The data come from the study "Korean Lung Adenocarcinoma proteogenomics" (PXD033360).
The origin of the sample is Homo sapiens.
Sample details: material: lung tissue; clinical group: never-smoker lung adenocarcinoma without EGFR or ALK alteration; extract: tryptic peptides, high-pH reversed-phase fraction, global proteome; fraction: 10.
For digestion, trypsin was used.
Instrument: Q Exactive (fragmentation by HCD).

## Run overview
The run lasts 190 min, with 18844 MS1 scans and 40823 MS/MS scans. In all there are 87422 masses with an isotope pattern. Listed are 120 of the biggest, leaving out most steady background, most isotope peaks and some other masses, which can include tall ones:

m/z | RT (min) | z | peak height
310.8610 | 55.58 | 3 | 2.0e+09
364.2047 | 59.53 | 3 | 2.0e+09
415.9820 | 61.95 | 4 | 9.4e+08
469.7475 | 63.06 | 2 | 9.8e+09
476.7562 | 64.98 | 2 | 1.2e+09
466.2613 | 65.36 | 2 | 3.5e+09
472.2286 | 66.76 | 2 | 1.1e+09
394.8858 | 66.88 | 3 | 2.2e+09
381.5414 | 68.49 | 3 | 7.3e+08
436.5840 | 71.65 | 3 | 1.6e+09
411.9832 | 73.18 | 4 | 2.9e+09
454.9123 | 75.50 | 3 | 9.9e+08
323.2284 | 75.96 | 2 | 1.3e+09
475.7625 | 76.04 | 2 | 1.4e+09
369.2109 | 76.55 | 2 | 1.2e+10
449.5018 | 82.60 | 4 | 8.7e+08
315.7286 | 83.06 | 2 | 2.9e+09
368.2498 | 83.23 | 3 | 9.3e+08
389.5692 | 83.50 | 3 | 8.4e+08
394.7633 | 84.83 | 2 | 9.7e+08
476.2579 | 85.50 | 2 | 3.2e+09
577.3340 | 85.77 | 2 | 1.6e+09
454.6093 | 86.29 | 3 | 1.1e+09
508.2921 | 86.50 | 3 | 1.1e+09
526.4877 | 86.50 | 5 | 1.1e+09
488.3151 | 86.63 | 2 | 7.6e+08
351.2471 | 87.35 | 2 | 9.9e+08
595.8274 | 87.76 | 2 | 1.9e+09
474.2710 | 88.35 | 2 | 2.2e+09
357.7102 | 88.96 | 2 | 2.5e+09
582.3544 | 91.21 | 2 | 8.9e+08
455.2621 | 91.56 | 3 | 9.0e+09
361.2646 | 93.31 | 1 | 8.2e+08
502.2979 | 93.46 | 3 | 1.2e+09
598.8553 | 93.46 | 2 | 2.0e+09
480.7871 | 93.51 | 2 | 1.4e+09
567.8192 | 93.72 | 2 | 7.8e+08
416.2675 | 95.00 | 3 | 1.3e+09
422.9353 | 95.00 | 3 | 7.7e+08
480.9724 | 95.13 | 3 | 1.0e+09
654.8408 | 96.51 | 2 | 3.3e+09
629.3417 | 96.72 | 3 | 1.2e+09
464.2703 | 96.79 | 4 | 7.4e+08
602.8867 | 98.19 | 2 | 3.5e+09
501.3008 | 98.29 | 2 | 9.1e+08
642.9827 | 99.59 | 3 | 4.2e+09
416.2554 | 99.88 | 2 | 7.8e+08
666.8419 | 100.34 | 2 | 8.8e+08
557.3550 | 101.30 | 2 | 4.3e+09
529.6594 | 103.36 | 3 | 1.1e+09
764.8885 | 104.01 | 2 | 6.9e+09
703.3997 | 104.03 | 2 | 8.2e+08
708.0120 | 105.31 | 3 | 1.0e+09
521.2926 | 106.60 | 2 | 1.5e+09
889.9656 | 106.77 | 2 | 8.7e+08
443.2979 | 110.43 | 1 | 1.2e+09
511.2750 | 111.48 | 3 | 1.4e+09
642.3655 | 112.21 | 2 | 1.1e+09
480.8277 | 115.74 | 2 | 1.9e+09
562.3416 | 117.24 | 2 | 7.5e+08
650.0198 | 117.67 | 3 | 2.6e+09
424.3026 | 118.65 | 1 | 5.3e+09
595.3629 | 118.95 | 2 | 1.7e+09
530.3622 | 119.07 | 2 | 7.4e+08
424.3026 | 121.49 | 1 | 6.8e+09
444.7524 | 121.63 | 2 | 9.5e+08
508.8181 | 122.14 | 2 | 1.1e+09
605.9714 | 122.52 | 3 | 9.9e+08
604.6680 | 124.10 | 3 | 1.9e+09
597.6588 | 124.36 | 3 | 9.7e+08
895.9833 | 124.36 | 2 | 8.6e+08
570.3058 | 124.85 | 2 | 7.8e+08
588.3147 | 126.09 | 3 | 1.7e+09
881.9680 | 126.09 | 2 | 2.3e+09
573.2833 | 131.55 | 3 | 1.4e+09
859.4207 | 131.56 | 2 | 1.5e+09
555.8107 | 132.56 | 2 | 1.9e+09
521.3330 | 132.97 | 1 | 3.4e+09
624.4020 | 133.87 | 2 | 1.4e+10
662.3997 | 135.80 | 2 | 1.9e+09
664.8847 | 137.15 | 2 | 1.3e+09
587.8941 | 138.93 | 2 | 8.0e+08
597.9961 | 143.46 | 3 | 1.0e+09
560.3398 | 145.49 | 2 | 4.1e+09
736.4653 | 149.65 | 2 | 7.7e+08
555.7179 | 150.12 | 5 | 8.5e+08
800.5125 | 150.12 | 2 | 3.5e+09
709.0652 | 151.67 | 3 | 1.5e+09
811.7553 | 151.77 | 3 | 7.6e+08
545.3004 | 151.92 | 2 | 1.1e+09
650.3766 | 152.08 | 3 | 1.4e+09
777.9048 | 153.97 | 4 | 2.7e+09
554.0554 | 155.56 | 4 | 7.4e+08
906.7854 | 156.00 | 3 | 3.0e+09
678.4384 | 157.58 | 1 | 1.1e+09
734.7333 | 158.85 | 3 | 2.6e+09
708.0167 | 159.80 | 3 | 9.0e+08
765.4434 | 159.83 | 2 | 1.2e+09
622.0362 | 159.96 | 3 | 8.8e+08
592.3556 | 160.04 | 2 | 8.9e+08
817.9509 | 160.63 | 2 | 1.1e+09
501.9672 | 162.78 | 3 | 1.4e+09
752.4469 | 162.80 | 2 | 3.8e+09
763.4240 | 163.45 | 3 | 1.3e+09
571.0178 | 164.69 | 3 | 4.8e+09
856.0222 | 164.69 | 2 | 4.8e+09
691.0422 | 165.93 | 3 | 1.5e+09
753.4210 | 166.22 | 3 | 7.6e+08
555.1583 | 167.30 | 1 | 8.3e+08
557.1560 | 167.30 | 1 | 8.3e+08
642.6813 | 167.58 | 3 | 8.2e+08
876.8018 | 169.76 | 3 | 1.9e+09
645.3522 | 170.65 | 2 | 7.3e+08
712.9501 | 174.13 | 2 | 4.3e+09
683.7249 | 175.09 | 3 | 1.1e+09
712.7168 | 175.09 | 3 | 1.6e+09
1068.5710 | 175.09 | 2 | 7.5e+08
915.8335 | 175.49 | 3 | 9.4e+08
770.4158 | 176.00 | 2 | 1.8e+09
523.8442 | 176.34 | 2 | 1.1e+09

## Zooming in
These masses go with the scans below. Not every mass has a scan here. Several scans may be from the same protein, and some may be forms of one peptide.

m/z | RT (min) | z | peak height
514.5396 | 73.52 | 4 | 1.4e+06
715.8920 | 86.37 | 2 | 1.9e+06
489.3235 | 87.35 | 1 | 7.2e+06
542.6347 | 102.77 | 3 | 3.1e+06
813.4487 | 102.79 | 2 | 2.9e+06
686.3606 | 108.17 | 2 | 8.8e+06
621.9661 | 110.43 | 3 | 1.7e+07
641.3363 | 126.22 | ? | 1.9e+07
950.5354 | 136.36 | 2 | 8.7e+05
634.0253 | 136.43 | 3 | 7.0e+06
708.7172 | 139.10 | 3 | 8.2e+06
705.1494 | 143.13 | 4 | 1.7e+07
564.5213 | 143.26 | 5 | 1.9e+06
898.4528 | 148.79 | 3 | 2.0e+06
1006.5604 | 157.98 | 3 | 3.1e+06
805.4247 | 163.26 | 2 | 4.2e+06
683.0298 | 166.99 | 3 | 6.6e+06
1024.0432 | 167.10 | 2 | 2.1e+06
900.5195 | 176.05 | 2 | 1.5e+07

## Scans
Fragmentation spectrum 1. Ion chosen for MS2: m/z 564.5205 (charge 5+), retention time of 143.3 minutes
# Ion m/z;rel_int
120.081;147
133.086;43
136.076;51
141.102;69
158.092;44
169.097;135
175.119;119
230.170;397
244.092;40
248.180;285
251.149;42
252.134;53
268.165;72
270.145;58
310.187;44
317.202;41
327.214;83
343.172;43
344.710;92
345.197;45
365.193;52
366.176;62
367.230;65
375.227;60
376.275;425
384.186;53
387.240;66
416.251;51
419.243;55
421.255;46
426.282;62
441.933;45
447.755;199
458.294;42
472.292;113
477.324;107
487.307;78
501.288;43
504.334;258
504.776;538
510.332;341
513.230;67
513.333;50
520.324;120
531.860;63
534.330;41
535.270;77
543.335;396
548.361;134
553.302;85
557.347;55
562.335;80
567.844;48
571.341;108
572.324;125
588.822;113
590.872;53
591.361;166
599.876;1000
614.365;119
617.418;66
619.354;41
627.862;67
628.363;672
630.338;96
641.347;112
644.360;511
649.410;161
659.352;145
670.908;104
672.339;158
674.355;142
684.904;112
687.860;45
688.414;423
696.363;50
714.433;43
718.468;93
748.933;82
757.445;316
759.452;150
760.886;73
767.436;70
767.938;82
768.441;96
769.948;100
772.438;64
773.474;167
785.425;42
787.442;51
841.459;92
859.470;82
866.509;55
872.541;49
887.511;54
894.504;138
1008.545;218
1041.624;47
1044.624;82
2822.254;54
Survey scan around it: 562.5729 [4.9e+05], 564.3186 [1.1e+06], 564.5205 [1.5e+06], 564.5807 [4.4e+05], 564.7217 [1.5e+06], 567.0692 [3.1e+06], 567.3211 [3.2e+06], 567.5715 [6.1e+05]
Ranked matches:
- [TMT6plex]-WIDIHNPATNEVIGRVPQATK[TMT6plex] via the M+1 peak (prob. 99%)
Protein: Methylmalonate-semialdehyde/malonate-semialdehyde dehydrogenase [acylating], mitochondrial (ALDH6A1, Q02252)
Labelled peaks: 376.275 [y1], 477.324 [y2], 548.361 [y3], 773.474 [y5], 387.240 [y5^2+], 872.541 [y6], 543.335 [y8^2+], 599.876 [y9^2+], 649.410 [y10^2+], 416.251 [b1], 644.360 [b3], 757.445 [b4], 894.504 [b5], 447.755 [b5^2+], 1008.545 [b6], 504.776 [b6^2+], 553.302 [b7^2+], 588.822 [b8^2+], 696.363 [b10^2+], 760.886 [b11^2+], 534.330 [y8-H2O^2+], 590.872 [y9-H2O^2+], 591.361 [y9-NH3^2+], 630.338 [b9-H2O^2+], 866.509 [a5], 141.102 [int PA-CO], 169.097 [int PA], 244.092 [int NE], 251.149 [int IH], 252.134 [int PAT-H2O], 270.145 [int PAT], 327.214 [int IGR], 365.193 [int IHN], 366.176 [int DIH], 384.186 [int NPAT], 426.282 [int VIGR], 513.230 [int PATNE], 230.170 [tag ion]

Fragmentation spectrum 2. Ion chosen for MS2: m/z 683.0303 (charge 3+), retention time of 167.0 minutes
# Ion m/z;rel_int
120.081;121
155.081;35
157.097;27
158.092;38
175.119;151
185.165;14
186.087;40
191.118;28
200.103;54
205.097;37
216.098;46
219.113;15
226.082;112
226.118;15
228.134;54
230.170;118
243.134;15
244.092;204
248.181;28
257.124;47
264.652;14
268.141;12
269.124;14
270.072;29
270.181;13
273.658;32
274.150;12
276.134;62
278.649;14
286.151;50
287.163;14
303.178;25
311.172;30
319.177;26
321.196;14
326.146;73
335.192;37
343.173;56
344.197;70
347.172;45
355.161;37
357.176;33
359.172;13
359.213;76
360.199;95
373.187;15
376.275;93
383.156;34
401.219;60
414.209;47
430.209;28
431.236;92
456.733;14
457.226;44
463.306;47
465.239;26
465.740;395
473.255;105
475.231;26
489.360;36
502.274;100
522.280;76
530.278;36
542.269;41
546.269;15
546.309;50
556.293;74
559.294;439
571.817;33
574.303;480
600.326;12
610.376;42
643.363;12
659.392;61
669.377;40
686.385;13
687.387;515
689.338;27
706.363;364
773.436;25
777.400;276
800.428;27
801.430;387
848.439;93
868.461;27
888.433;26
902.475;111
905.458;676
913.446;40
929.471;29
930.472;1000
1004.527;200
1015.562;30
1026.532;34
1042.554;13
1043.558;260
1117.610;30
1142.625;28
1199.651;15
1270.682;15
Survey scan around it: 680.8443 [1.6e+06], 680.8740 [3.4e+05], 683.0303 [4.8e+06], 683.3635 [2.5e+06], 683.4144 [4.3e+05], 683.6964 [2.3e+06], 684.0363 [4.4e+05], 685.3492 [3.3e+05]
Ranked matches:
- [TMT6plex]-ENTLNQ[Deamidated]LVGAAFGAAGQR (prob. 99%)
Protein: Methylmalonate-semialdehyde/malonate-semialdehyde dehydrogenase [acylating], mitochondrial (ALDH6A1, Q02252)
Labelled peaks: 175.119 [y1], 303.178 [y2], 360.199 [y3], 431.236 [y4], 502.274 [y5], 559.294 [y6], 706.363 [y7], 777.400 [y8], 848.439 [y9], 905.458 [y10], 1004.527 [y11], 1117.610 [y12], 359.213 [b1], 473.255 [b2], 574.303 [b3], 687.387 [b4], 801.430 [b5], 930.472 [b6], 1043.558 [b7], 1142.625 [b8], 1199.651 [b9], 1270.682 [b10], 158.092 [y1-NH3], 286.151 [y2-NH3], 343.173 [y3-NH3], 414.209 [y4-NH3], 542.269 [y6-NH3], 689.338 [y7-NH3], 888.433 [y10-NH3], 556.293 [b3-H2O], 669.377 [b4-H2O], 913.446 [b6-NH3], 1026.532 [b7-NH3], 546.309 [a3], 659.392 [a4], 773.436 [a5], 902.475 [a6], 1015.562 [a7], 157.097 [int VG], 186.087 [int GQ], 191.118 [int AF-CO], 200.103 [int GAA], 205.097 [int FG], 216.098 [int NT], 219.113 [int AF], 228.134 [int LN], 243.134 [int Q[Deamidated]L], 244.092 [int NQ[Deamidated]], 257.124 [int AGQ], 270.181 [int LVG], 276.134 [int AFG], 347.172 [int GAAF], 357.176 [int LNQ[Deamidated]], 120.081 [immonium F], 230.170 [tag ion]

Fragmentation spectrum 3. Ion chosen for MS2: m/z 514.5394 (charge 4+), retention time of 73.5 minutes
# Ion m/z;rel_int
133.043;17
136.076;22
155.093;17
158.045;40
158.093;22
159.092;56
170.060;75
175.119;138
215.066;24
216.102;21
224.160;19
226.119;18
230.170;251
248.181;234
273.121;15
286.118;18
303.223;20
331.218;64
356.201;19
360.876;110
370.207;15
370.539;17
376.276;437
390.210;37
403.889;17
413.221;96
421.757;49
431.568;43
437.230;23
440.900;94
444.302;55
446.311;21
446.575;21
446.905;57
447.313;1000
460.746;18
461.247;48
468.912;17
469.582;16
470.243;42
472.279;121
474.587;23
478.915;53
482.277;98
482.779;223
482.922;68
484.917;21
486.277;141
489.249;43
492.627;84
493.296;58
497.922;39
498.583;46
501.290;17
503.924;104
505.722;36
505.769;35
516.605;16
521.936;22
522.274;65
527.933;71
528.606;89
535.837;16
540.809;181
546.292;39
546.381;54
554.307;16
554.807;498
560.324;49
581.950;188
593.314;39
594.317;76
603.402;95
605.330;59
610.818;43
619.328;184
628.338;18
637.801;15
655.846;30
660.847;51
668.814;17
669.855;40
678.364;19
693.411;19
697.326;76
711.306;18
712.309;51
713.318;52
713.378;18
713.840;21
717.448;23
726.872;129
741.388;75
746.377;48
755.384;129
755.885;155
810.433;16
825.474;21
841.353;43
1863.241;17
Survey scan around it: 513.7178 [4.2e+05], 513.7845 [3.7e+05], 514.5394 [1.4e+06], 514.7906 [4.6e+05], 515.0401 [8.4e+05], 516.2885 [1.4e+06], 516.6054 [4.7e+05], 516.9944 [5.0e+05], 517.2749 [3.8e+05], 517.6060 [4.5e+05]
Ranked matches:
- [TMT6plex]-TLQNREHETNGVAK[TMT6plex] (prob. 99%)
Protein: Signal transducer and activator of transcription 1-alpha/beta (STAT1, P42224)
Labelled peaks: 376.276 [y1], 447.313 [y2], 224.160 [y2^2+], 546.381 [y3], 603.402 [y4], 717.448 [y5], 331.218 [b1], 444.302 [b2], 421.757 [b5^2+], 486.277 [b6^2+], 554.807 [b7^2+], 370.207 [b7^3+], 619.328 [b8^2+], 413.221 [b8^3+], 669.855 [b9^2+], 446.905 [b9^3+], 726.872 [b10^2+], 484.917 [b10^3+], 755.384 [b11^2+], 503.924 [b11^3+], 825.474 [b5-NH3], 546.292 [b7-NH3^2+], 610.818 [b8-NH3^2+], 660.847 [b9-H2O^2+], 746.377 [b11-H2O^2+], 303.223 [a1], 273.121 [int TNG], 230.170 [tag ion], 370.539 [b7^3+ 13C], 755.885 [b11^2+ 13C]

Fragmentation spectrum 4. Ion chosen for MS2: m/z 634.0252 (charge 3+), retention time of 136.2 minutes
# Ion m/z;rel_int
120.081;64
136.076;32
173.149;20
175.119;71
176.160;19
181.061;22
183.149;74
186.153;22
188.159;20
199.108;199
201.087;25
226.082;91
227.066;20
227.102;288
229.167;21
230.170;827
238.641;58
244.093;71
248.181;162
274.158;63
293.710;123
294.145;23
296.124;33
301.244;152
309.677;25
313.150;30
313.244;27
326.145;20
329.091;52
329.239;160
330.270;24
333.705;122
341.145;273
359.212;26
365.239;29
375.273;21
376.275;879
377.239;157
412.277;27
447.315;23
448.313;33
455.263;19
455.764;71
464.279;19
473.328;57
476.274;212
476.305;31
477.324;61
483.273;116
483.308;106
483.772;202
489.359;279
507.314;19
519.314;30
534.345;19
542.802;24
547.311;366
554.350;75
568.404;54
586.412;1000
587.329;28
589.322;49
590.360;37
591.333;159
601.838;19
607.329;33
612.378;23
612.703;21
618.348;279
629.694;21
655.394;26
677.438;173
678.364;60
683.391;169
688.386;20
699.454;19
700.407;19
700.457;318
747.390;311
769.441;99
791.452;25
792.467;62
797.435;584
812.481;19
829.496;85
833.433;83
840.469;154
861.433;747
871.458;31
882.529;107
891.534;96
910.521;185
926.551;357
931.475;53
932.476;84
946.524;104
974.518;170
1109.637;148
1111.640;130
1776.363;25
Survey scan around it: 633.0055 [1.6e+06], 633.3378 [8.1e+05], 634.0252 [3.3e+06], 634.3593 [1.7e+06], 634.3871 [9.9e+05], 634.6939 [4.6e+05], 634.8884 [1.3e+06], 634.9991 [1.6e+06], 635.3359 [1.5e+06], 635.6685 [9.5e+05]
Ranked matches:
- [TMT6plex]-VM[Oxidation]AAENIPENPLK[TMT6plex] (prob. 99%)
Protein: Signal transducer and activator of transcription 1-alpha/beta (STAT1, P42224)
Labelled peaks: 376.275 [y1], 489.359 [y2], 586.412 [y3], 293.710 [y3^2+], 700.457 [y4], 829.496 [y5], 926.551 [y6], 329.239 [b1], 476.274 [b2], 547.311 [b3], 618.348 [b4], 747.390 [b5], 861.433 [b6], 974.518 [b7], 568.404 [y3-H2O], 455.263 [y6-NH3^2+], 412.277 [b2-CH4SO], 554.350 [b4-CH4SO], 683.391 [b5-CH4SO], 797.435 [b6-CH4SO], 910.521 [b7-CH4SO], 301.244 [a1], 519.314 [a3], 833.433 [a6], 946.524 [a7], 199.108 [int PE-CO], 201.087 [int AE], 226.082 [int EN-H2O], 227.102 [int PE], 244.093 [int EN], 341.145 [int PEN], 230.170 [tag ion]

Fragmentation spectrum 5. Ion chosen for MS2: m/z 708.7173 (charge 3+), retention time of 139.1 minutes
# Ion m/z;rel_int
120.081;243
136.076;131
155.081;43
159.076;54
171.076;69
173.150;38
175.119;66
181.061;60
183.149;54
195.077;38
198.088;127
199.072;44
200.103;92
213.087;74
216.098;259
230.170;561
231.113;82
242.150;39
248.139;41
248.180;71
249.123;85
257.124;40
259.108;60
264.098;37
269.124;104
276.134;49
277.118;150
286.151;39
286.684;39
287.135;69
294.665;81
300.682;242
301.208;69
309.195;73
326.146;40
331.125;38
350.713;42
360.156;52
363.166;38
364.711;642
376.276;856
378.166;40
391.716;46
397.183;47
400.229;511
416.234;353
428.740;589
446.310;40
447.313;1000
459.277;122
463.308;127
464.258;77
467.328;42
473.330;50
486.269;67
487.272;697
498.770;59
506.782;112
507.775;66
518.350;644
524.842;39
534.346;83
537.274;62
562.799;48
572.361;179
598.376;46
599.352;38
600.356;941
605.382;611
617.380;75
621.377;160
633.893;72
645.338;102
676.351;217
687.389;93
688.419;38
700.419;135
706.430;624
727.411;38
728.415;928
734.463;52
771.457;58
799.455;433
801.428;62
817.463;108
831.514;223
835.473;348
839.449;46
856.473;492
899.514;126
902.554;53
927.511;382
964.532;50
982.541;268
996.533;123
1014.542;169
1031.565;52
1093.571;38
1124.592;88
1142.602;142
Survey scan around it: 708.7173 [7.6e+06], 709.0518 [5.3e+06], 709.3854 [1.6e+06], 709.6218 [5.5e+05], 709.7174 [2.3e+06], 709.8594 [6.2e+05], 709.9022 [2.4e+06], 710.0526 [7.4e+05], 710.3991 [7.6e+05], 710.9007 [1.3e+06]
Ranked matches:
- [TMT6plex]-ADALQAGASQFETSAAK[TMT6plex] (prob. 99%)
Protein: Vesicle-associated membrane protein 2 (VAMP2, P63027) (or a close relative)
Labelled peaks: 376.276 [y1], 447.313 [y2], 518.350 [y3], 605.382 [y4], 706.430 [y5], 835.473 [y6], 982.541 [y7], 301.208 [b1], 416.234 [b2], 487.272 [b3], 600.356 [b4], 728.415 [b5], 799.455 [b6], 856.473 [b7], 927.511 [b8], 1014.542 [b9], 1142.602 [b10], 688.419 [y5-H2O], 817.463 [y6-H2O], 964.532 [y7-H2O], 1093.571 [y8-NH3], 839.449 [b7-NH3], 996.533 [b9-H2O], 1124.592 [b10-H2O], 459.277 [a3], 572.361 [a4], 700.419 [a5], 771.457 [a6], 899.514 [a8], 159.076 [int AS], 198.088 [int SQ-H2O], 200.103 [int QA], 216.098 [int SQ], 242.150 [int LQ], 248.139 [int QF-CO], 249.123 [int FE-CO], 257.124 [int QAG], 259.108 [int FE-H2O], 269.124 [int ASQ-H2O], 276.134 [int QF], 277.118 [int FE], 287.135 [int ASQ], 360.156 [int FET-H2O], 363.166 [int SQF], 378.166 [int FET], 120.081 [immonium F], 230.170 [tag ion]

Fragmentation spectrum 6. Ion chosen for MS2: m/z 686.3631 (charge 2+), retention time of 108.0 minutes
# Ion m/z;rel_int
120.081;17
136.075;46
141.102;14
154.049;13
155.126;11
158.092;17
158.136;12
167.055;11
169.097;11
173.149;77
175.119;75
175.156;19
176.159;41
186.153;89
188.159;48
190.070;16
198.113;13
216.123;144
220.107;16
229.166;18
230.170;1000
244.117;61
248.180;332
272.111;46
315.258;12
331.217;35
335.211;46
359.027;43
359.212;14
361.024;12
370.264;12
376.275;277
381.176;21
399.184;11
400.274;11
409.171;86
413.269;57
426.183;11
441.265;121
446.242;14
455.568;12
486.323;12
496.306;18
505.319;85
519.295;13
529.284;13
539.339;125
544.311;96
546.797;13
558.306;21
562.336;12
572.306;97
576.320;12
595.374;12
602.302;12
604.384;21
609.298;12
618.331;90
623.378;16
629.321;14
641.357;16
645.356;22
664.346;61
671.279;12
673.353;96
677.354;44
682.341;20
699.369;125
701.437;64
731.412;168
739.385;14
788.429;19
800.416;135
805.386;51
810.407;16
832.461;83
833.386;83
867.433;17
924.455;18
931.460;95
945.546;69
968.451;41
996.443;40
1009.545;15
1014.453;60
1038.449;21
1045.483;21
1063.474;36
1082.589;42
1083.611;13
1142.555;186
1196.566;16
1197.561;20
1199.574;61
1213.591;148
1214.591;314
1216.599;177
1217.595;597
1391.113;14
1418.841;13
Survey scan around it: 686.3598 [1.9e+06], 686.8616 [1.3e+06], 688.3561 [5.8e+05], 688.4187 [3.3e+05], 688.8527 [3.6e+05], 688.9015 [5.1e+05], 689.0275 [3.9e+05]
Ranked matches:
- [TMT6plex]-PNMTC[Carbamidomethyl]YK[TMT6plex] (prob. 99%)
Protein: Methylmalonate-semialdehyde/malonate-semialdehyde dehydrogenase [acylating], mitochondrial (ALDH6A1, Q02252)
Labelled peaks: 376.275 [y1], 539.339 [y2], 699.369 [y3], 800.416 [y4], 931.460 [y5], 441.265 [b2], 572.306 [b3], 673.353 [b4], 833.386 [b5], 996.443 [b6], 682.341 [y3-NH3], 413.269 [a2], 544.311 [a3], 645.356 [a4], 805.386 [a5], 968.451 [a6], 677.354 [precursor-H2O^2+], 136.075 [immonium Y], 230.170 [tag ion]

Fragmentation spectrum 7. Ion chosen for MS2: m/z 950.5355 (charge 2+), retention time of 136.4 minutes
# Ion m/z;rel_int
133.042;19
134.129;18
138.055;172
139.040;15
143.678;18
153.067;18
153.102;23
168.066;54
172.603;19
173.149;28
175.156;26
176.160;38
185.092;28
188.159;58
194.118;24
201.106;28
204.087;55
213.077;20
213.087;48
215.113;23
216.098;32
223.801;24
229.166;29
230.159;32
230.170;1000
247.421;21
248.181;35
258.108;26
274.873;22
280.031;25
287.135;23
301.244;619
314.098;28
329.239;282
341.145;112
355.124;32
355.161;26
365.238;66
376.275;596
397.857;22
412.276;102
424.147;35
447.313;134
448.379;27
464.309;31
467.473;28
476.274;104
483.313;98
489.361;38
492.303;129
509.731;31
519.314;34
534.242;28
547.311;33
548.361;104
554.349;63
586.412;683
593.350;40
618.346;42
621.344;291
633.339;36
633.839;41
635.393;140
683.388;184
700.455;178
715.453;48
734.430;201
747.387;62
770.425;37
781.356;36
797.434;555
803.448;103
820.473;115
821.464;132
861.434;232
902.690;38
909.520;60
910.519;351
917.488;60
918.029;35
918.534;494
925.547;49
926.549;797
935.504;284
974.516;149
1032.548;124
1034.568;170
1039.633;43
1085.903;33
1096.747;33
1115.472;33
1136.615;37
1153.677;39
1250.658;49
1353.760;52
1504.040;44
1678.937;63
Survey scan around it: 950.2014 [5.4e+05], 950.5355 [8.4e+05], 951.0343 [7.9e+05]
The same neutral mass as scan 4, in a different charge state and at about the same time. The peaks in common include that scan's b5, b6, b7, y1, y2, y3, y4 and y6.
Ranked matches:
- [TMT6plex]-VM[Oxidation]AAENIPENPLK[TMT6plex] (prob. 99%)
Protein: Signal transducer and activator of transcription 1-alpha/beta (STAT1, P42224)
Labelled peaks: 376.275 [y1], 489.361 [y2], 586.412 [y3], 700.455 [y4], 926.549 [y6], 1039.633 [y7], 1153.677 [y8], 1353.760 [y10], 329.239 [b1], 476.274 [b2], 547.311 [b3], 618.346 [b4], 747.387 [b5], 861.434 [b6], 974.516 [b7], 909.520 [y6-NH3], 412.276 [b2-CH4SO], 483.313 [b3-CH4SO], 554.349 [b4-CH4SO], 683.388 [b5-CH4SO], 797.434 [b6-CH4SO], 910.519 [b7-CH4SO], 1136.615 [b9-CH4SO], 1250.658 [b10-CH4SO], 301.244 [a1], 519.314 [a3], 918.534 [precursor-CH4SO^2+], 341.145 [int PEN], 230.170 [tag ion]

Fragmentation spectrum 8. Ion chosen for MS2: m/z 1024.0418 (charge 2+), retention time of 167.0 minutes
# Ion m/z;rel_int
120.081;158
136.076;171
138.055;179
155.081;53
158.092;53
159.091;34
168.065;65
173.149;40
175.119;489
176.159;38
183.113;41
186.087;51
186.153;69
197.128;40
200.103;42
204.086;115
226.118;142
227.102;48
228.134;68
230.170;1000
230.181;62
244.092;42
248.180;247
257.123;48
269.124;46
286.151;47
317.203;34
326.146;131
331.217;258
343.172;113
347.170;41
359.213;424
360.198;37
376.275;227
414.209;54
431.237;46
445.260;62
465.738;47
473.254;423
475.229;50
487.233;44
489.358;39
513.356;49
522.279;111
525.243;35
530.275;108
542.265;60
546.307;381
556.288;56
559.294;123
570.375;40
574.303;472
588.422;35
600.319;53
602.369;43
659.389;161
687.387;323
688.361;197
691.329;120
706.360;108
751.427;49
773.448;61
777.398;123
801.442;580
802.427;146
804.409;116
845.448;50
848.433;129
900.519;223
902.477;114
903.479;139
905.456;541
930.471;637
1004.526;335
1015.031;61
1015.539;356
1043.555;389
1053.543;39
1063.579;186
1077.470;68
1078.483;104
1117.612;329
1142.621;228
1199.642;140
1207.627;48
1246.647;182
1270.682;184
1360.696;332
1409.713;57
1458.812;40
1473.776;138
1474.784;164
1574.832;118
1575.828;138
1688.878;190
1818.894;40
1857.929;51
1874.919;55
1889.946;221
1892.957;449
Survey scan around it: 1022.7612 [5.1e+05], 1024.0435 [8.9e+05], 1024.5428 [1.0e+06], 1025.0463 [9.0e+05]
Same neutral mass as scan 2, in a different charge state and at about the same time. Recurring here: that scan's y4, y6, y7, y8, y9, y10, y11 and y12.
Ranked matches:
- [TMT6plex]-ENTLNQ[Deamidated]LVGAAFGAAGQR (prob. 98%)
Protein: Methylmalonate-semialdehyde/malonate-semialdehyde dehydrogenase [acylating], mitochondrial (ALDH6A1, Q02252)
Labelled peaks: 175.119 [y1], 360.198 [y3], 431.237 [y4], 559.294 [y6], 706.360 [y7], 777.398 [y8], 848.433 [y9], 905.456 [y10], 1004.526 [y11], 1117.612 [y12], 1246.647 [y13], 1360.696 [y14], 1473.776 [y15], 1574.832 [y16], 1688.878 [y17], 359.213 [b1], 473.254 [b2], 574.303 [b3], 687.387 [b4], 930.471 [b6], 1043.555 [b7], 1142.621 [b8], 1199.642 [b9], 1270.682 [b10], 158.092 [y1-NH3], 286.151 [y2-NH3], 343.172 [y3-NH3], 414.209 [y4-NH3], 542.265 [y6-NH3], 556.288 [b3-H2O], 331.217 [a1], 445.260 [a2], 546.307 [a3], 659.389 [a4], 902.477 [a6], 1015.031 [precursor-H2O^2+], 186.087 [int GQ], 200.103 [int GAA], 228.134 [int LN], 244.092 [int NQ[Deamidated]], 257.123 [int AGQ], 347.170 [int GAAF], 120.081 [immonium F], 230.170 [tag ion], 1474.784 [y15 13C], 1575.828 [y16 13C]

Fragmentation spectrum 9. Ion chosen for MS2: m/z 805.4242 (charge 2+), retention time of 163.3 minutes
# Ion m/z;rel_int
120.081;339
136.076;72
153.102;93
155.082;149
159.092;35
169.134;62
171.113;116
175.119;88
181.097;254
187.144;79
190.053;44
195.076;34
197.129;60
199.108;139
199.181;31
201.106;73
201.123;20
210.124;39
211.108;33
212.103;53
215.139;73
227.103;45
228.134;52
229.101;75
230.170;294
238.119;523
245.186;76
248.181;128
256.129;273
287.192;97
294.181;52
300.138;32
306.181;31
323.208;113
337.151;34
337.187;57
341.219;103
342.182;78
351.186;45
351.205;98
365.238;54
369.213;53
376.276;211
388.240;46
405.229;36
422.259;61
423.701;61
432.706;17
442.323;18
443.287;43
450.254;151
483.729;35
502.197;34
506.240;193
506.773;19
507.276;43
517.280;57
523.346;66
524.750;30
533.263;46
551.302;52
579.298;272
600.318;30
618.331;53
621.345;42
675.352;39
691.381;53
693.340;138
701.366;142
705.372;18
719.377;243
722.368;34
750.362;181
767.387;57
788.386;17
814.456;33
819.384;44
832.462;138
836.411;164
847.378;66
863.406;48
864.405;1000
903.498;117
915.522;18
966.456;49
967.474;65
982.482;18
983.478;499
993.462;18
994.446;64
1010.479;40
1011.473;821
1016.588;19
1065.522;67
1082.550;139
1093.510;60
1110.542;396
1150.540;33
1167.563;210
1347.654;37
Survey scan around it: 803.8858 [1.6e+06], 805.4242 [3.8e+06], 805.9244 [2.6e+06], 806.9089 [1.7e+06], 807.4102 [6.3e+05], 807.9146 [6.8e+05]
Ranked matches:
- [TMT6plex]-GYENGNFVGPTII (prob. 99%)
Protein: Methylmalonate-semialdehyde/malonate-semialdehyde dehydrogenase [acylating], mitochondrial (ALDH6A1, Q02252)
Labelled peaks: 245.186 [y2], 443.287 [y4], 287.192 [b1], 450.254 [b2], 579.298 [b3], 693.340 [b4], 750.362 [b5], 864.405 [b6], 1011.473 [b7], 1110.542 [b8], 1167.563 [b9], 847.378 [b6-NH3], 993.462 [b7-H2O], 994.446 [b7-NH3], 1093.510 [b8-NH3], 1150.540 [b9-NH3], 1347.654 [b11-H2O], 422.259 [a2], 551.302 [a3], 722.368 [a5], 836.411 [a6], 983.478 [a7], 1082.550 [a8], 238.119 [int GPT-H2O], 256.129 [int GPT], 369.213 [int GPTI], 120.081 [immonium F], 136.076 [immonium Y], 230.170 [tag ion]

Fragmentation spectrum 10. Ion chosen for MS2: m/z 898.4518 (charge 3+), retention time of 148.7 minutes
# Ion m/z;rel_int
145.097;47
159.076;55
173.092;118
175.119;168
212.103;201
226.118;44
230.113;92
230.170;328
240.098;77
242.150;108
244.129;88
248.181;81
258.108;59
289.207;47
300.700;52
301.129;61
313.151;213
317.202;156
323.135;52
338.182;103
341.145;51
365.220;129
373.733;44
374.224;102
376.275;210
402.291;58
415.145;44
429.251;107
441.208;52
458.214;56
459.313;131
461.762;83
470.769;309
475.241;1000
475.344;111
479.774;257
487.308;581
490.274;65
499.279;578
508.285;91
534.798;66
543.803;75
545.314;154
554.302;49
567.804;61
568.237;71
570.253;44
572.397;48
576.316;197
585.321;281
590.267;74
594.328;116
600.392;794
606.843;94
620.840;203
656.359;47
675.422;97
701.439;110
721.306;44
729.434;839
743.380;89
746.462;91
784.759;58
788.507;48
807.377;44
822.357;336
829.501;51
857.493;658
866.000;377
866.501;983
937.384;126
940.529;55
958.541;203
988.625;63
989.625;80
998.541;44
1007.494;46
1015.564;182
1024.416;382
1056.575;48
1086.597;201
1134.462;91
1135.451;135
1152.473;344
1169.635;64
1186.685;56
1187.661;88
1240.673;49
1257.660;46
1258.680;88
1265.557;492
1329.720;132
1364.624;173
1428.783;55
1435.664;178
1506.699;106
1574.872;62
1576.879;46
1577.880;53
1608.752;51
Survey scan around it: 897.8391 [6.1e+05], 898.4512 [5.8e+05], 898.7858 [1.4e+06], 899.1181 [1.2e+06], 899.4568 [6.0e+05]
Ranked matches:
- [TMT6plex]-SGILEQTGATAAVLQSDTMDHYR (prob. 99%)
Protein: Acidic fibroblast growth factor intracellular-binding protein (FIBP, O43427)
Labelled peaks: 175.119 [y1], 338.182 [y2], 475.241 [y3], 590.267 [y4], 721.306 [y5], 822.357 [y6], 937.384 [y7], 1024.416 [y8], 1152.473 [y9], 1265.557 [y10], 1364.624 [y11], 1435.664 [y12], 1506.699 [y13], 317.202 [b1], 374.224 [b2], 487.308 [b3], 600.392 [b4], 729.434 [b5], 857.493 [b6], 958.541 [b7], 1015.564 [b8], 1086.597 [b9], 1258.680 [b11], 1329.720 [b12], 1428.783 [b13], 458.214 [y3-NH3], 1134.462 [y9-H2O], 1135.451 [y9-NH3], 940.529 [b7-H2O], 998.541 [b8-NH3], 1169.635 [b10-H2O], 1240.673 [b11-H2O], 289.207 [a1], 459.313 [a3], 572.397 [a4], 701.439 [a5], 829.501 [a6], 145.097 [int AT-CO], 159.076 [int TG], 173.092 [int AT], 212.103 [int QT-H2O], 226.118 [int ATA-H2O], 230.113 [int QT], 240.098 [int EQ-H2O], 242.150 [int LQ], 244.129 [int ATA], 258.108 [int EQ], 301.129 [int HY], 230.170 [tag ion]

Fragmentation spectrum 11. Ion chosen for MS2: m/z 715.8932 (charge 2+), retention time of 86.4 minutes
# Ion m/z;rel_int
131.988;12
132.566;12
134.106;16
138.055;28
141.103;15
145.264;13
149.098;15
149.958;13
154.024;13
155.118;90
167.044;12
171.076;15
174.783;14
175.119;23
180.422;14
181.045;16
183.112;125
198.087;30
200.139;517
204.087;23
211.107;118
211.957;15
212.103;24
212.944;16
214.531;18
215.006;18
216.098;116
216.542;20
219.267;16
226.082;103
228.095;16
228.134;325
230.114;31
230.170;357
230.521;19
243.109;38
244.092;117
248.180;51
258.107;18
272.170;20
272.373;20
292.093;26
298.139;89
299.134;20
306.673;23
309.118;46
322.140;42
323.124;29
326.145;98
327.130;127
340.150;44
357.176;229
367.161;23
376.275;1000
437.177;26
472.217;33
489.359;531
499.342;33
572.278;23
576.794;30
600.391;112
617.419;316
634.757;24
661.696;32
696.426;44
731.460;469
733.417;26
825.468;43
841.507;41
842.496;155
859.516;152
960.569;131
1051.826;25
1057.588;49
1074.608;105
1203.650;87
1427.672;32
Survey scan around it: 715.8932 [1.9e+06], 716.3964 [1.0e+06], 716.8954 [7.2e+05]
Ranked matches:
- NLENTQNQIK[TMT6plex] (prob. 99%)
Protein: Uveal autoantigen with coiled-coil domains and ankyrin repeats (UACA, Q9BZF9)
Labelled peaks: 376.275 [y1], 489.359 [y2], 617.419 [y3], 731.460 [y4], 859.516 [y5], 960.569 [y6], 1074.608 [y7], 1203.650 [y8], 228.134 [b2], 357.176 [b3], 600.391 [y3-NH3], 842.496 [y5-NH3], 1057.588 [y7-NH3], 211.107 [b2-NH3], 340.150 [b3-NH3], 200.139 [a2], 198.087 [int NT-H2O], 212.103 [int TQ-H2O], 216.098 [int NT], 226.082 [int EN-H2O], 230.114 [int TQ], 243.109 [int QN], 244.092 [int EN], 472.217 [int TQNQ], 230.170 [tag ion]

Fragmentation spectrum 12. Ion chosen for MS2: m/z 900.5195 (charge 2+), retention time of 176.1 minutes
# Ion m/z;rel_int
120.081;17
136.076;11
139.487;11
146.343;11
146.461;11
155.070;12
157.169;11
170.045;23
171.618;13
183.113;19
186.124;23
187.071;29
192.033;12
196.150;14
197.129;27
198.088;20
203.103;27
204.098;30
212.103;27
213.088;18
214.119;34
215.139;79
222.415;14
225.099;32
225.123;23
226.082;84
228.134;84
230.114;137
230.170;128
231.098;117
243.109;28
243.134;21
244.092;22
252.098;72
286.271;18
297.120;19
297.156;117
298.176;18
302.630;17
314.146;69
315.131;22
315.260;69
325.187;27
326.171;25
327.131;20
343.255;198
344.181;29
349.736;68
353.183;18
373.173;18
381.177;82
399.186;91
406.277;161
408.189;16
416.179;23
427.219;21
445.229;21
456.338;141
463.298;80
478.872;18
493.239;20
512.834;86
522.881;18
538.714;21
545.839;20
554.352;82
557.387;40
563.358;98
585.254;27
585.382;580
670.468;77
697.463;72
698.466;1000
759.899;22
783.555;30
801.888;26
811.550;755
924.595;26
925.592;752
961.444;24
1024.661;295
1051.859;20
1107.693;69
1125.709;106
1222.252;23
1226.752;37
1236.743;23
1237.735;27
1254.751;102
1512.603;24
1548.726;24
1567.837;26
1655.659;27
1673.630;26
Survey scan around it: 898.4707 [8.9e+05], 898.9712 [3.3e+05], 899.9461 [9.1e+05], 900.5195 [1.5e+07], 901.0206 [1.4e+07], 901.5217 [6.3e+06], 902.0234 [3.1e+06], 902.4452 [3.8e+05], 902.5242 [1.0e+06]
Ranked matches:
- [TMT6plex]-IIELLNVTELTQNA (prob. 99%)
Protein: Signal transducer and activator of transcription 1-alpha/beta (STAT1, P42224)
Labelled peaks: 204.098 [y2], 343.255 [b1], 456.338 [b2], 585.382 [b3], 698.466 [b4], 811.550 [b5], 925.592 [b6], 1024.661 [b7], 1125.709 [b8], 1254.751 [b9], 187.071 [y2-NH3], 314.146 [y3-H2O], 315.131 [y3-NH3], 416.179 [y4-NH3], 1107.693 [b8-H2O], 1236.743 [b9-H2O], 1237.735 [b9-NH3], 315.260 [a1], 557.387 [a3], 670.468 [a4], 783.555 [a5], 1226.752 [a9], 186.124 [int NV-CO], 197.129 [int LT-H2O], 203.103 [int TE-CO], 212.103 [int TQ-H2O], 213.088 [int TE-H2O], 214.119 [int NV], 215.139 [int LT], 225.123 [int IE-H2O], 228.134 [int LN], 230.114 [int TQ], 231.098 [int TE], 243.109 [int QN], 243.134 [int IE], 326.171 [int TEL-H2O], 344.181 [int TEL], 445.229 [int TELT], 230.170 [tag ion]

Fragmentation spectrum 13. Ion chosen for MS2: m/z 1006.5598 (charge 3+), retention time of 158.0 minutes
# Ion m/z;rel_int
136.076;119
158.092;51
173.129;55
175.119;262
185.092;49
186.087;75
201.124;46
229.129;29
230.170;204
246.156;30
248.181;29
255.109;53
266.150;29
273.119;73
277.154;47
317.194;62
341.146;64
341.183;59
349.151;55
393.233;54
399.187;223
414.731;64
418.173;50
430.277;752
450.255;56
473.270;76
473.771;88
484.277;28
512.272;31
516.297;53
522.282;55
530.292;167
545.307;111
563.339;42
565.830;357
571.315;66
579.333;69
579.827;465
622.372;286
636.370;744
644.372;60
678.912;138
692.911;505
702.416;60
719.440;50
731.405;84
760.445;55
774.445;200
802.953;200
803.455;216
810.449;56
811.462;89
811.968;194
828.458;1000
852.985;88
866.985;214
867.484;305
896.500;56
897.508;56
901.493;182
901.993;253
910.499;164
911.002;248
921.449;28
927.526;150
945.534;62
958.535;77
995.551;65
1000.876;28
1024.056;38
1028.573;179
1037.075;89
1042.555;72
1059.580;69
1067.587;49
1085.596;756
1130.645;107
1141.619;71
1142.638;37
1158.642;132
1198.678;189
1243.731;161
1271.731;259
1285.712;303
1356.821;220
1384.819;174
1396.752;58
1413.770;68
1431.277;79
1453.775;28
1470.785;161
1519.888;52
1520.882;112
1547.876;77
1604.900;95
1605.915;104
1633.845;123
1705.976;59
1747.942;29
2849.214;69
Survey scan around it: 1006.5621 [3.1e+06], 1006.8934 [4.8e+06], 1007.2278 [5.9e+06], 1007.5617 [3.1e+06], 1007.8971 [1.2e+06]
Ranked matches:
- [TMT6plex]-YGIRPENVIIYGQSIGTVPSVDLAAR (prob. 99%)
Protein: Alpha/beta hydrolase domain-containing protein 17B (ABHD17B, Q5VST6)
Labelled peaks: 175.119 [y1], 246.156 [y2], 317.194 [y3], 430.277 [y4], 545.307 [y5], 644.372 [y6], 731.405 [y7], 828.458 [y8], 414.731 [y8^2+], 927.526 [y9], 1028.573 [y10], 1085.596 [y11], 1198.678 [y12], 1285.712 [y13], 1413.770 [y14], 1470.785 [y15], 1633.845 [y16], 1037.075 [y20^2+], 393.233 [b1], 450.255 [b2], 563.339 [b3], 719.440 [b4], 945.534 [b6], 473.270 [b6^2+], 1059.580 [b7], 530.292 [b7^2+], 1158.642 [b8], 579.827 [b8^2+], 1271.731 [b9], 636.370 [b9^2+], 1384.819 [b10], 692.911 [b10^2+], 1547.876 [b11], 774.445 [b11^2+], 1604.900 [b12], 802.953 [b12^2+], 866.985 [b13^2+], 910.499 [b14^2+], 995.551 [b16^2+], 158.092 [y1-NH3], 229.129 [y2-NH3], 810.449 [y8-H2O], 1067.587 [y11-H2O], 1396.752 [y14-NH3], 1453.775 [y15-NH3], 702.416 [b4-NH3], 1042.555 [b7-NH3], 1141.619 [b8-NH3], 571.315 [b8-NH3^2+], 901.493 [b14-H2O^2+], 901.993 [b14-NH3^2+], 958.535 [b15-NH3^2+], 1130.645 [a8], 1243.731 [a9], 1356.821 [a10], 1519.888 [a11], 1000.876 [precursor-NH3^3+], 173.129 [int SI-CO], 185.092 [int PS], 186.087 [int GQ], 201.124 [int SI], 255.109 [int GQS-H2O], 273.119 [int GQS], 277.154 [int IY], 341.146 [int PEN], 349.151 [int YGQ], 399.187 [int PSVD], 512.272 [int PSVDL], 136.076 [immonium Y], 230.170 [tag ion], 473.771 [b6^2+ 13C], 803.455 [b12^2+ 13C], 867.484 [b13^2+ 13C], 911.002 [b14^2+ 13C], 1605.915 [b12 13C]

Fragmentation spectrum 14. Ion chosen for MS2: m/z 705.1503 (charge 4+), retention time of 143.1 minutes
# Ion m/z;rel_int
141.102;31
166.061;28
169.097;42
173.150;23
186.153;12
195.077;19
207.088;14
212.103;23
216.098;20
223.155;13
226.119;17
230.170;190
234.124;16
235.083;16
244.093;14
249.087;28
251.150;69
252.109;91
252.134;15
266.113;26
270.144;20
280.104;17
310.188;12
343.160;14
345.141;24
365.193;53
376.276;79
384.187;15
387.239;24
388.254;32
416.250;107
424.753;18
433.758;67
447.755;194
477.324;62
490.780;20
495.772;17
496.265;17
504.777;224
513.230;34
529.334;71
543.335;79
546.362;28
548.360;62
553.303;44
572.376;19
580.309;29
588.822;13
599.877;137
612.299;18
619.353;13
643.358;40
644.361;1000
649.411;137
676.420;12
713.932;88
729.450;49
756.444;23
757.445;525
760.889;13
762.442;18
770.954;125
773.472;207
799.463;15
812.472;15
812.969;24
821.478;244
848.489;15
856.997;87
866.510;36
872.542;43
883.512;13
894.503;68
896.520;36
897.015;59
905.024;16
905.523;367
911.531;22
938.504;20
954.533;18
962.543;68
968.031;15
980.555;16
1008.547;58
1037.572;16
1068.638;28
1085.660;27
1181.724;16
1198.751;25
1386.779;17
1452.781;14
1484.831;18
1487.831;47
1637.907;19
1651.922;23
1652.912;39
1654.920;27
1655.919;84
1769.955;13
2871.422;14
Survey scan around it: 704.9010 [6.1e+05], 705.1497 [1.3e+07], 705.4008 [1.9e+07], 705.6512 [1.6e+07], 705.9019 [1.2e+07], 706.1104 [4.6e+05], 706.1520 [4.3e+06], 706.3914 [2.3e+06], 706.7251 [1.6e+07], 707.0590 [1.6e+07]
Ranked matches:
- [TMT6plex]-WIDIHNPATNEVIGRVPQATK[TMT6plex] (prob. 99%)
Protein: Methylmalonate-semialdehyde/malonate-semialdehyde dehydrogenase [acylating], mitochondrial (ALDH6A1, Q02252)
Labelled peaks: 376.276 [y1], 477.324 [y2], 548.360 [y3], 676.420 [y4], 773.472 [y5], 387.239 [y5^2+], 872.542 [y6], 1085.660 [y8], 543.335 [y8^2+], 1198.751 [y9], 599.877 [y9^2+], 649.411 [y10^2+], 713.932 [y11^2+], 770.954 [y12^2+], 821.478 [y13^2+], 856.997 [y14^2+], 905.523 [y15^2+], 962.543 [y16^2+], 416.250 [b1], 529.334 [b2], 644.361 [b3], 757.445 [b4], 894.503 [b5], 447.755 [b5^2+], 1008.547 [b6], 504.777 [b6^2+], 553.303 [b7^2+], 588.822 [b8^2+], 760.889 [b11^2+], 756.444 [y5-NH3], 1068.638 [y8-NH3], 1181.724 [y9-NH3], 762.442 [y12-NH3^2+], 812.472 [y13-H2O^2+], 812.969 [y13-NH3^2+], 848.489 [y14-NH3^2+], 896.520 [y15-H2O^2+], 897.015 [y15-NH3^2+], 495.772 [b6-H2O^2+], 496.265 [b6-NH3^2+], 580.309 [b8-NH3^2+], 388.254 [a1], 729.450 [a4], 866.510 [a5], 980.555 [a6], 141.102 [int PA-CO], 169.097 [int PA], 212.103 [int NP], 216.098 [int TN], 223.155 [int IH-CO], 226.119 [int PQ], 244.093 [int NE], 251.150 [int IH], 252.109 [int HN], 252.134 [int PAT-H2O], 270.144 [int PAT], 343.160 [int NEV], 345.141 [int TNE], 365.193 [int IHN], 384.187 [int NPAT], 513.230 [int PATNE], 612.299 [int PATNEV], 230.170 [tag ion]

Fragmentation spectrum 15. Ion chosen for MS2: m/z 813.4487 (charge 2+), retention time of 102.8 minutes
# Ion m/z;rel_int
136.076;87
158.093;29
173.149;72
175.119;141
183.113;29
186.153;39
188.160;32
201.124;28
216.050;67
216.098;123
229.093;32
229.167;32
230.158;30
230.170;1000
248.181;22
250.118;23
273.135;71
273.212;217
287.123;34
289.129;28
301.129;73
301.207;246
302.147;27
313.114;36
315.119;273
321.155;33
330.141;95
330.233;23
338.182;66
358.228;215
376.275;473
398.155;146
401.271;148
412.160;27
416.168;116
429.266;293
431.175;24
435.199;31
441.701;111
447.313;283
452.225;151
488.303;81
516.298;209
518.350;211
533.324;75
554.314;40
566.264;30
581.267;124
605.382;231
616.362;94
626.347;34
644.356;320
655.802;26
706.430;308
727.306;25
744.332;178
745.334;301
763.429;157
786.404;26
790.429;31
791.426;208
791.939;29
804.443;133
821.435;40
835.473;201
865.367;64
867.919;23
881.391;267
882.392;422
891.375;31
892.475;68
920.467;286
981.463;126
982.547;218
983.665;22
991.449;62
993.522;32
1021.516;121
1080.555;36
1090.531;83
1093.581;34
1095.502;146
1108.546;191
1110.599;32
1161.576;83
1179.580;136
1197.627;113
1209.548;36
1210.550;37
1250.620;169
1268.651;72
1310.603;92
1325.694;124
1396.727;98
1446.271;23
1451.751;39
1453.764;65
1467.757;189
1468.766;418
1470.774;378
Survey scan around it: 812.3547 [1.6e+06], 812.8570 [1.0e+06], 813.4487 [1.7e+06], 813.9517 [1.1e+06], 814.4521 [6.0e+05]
Against scan 5, this peptide measures about 498.25 Da lighter. Shared peaks include that scan's b1, y1, y2, y3, y4, y5, y6 and y7. Moved by the same mass: that scan's b7 to 358.228 (b2 here), b8 to 429.266 (b3 here), b9 to 516.298 (b4 here), b10 to 644.356 (b5 here).
Ranked matches:
- [TMT6plex]-AGASQFETSAAK[TMT6plex] (prob. 99%)
Protein: Vesicle-associated membrane protein 2 (VAMP2, P63027) (or a close relative)
Labelled peaks: 376.275 [y1], 447.313 [y2], 518.350 [y3], 605.382 [y4], 706.430 [y5], 835.473 [y6], 982.547 [y7], 1110.599 [y8], 1197.627 [y9], 1325.694 [y11], 301.207 [b1], 358.228 [b2], 429.266 [b3], 516.298 [b4], 644.356 [b5], 791.426 [b6], 920.467 [b7], 1021.516 [b8], 1108.546 [b9], 1179.580 [b10], 1250.620 [b11], 1093.581 [y8-NH3], 626.347 [b5-H2O], 1090.531 [b9-H2O], 1161.576 [b10-H2O], 273.212 [a1], 330.233 [a2], 401.271 [a3], 488.303 [a4], 616.362 [a5], 763.429 [a6], 892.475 [a7], 993.522 [a8], 1080.555 [a9], 804.443 [precursor-H2O^2+], 216.098 [int SQ], 230.170 [tag ion]

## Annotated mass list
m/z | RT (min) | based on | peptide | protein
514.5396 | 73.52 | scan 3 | [TMT6plex]-TLQNREHETNGVAK[TMT6plex] | STAT1
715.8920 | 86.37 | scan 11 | NLENTQNQIK[TMT6plex] | UACA
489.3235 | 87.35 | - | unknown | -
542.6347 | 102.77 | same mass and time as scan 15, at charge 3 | [TMT6plex]-AGASQFETSAAK[TMT6plex] | VAMP2 (or a close relative)
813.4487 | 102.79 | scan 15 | [TMT6plex]-AGASQFETSAAK[TMT6plex] | VAMP2 (or a close relative)
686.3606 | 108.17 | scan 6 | [TMT6plex]-PNMTC[Carbamidomethyl]YK[TMT6plex] | ALDH6A1
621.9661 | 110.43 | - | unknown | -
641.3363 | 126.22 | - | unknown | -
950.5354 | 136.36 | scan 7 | [TMT6plex]-VM[Oxidation]AAENIPENPLK[TMT6plex] | STAT1
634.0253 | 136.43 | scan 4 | [TMT6plex]-VM[Oxidation]AAENIPENPLK[TMT6plex] | STAT1
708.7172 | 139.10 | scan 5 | [TMT6plex]-ADALQAGASQFETSAAK[TMT6plex] | VAMP2 (or a close relative)
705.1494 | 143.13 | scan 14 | [TMT6plex]-WIDIHNPATNEVIGRVPQATK[TMT6plex] | ALDH6A1
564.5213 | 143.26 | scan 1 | [TMT6plex]-WIDIHNPATNEVIGRVPQATK[TMT6plex] via the M+1 peak | ALDH6A1
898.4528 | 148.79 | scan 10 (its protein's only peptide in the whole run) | [TMT6plex]-SGILEQTGATAAVLQSDTMDHYR | FIBP (rests on one peptide)
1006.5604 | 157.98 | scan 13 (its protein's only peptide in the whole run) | [TMT6plex]-YGIRPENVIIYGQSIGTVPSVDLAAR | ABHD17B (rests on one peptide)
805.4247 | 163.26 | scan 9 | [TMT6plex]-GYENGNFVGPTII | ALDH6A1
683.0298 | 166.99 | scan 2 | [TMT6plex]-ENTLNQ[Deamidated]LVGAAFGAAGQR | ALDH6A1
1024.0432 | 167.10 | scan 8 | [TMT6plex]-ENTLNQ[Deamidated]LVGAAFGAAGQR | ALDH6A1
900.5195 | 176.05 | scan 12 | [TMT6plex]-IIELLNVTELTQNA | STAT1

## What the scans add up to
- Scans 1, 2, 6, 8, 9 and 14: 4 peptides of Methylmalonate-semialdehyde/malonate-semialdehyde dehydrogenase [acylating], mitochondrial (ALDH6A1, Q02252). These scans cover residues 56-76, 299-316, 392-404 and 409-415 of its 535 residues.
- Scans 3, 4, 7 and 12: 3 peptides of Signal transducer and activator of transcription 1-alpha/beta (STAT1, P42224). These scans cover residues 176-189, 217-230 and 653-665 of its 750 residues.
- Scans 5 and 15: 2 peptides of Vesicle-associated membrane protein 2 (VAMP2, P63027). These scans cover residues 67-83 of its 116 residues. Each could also come from a close relative.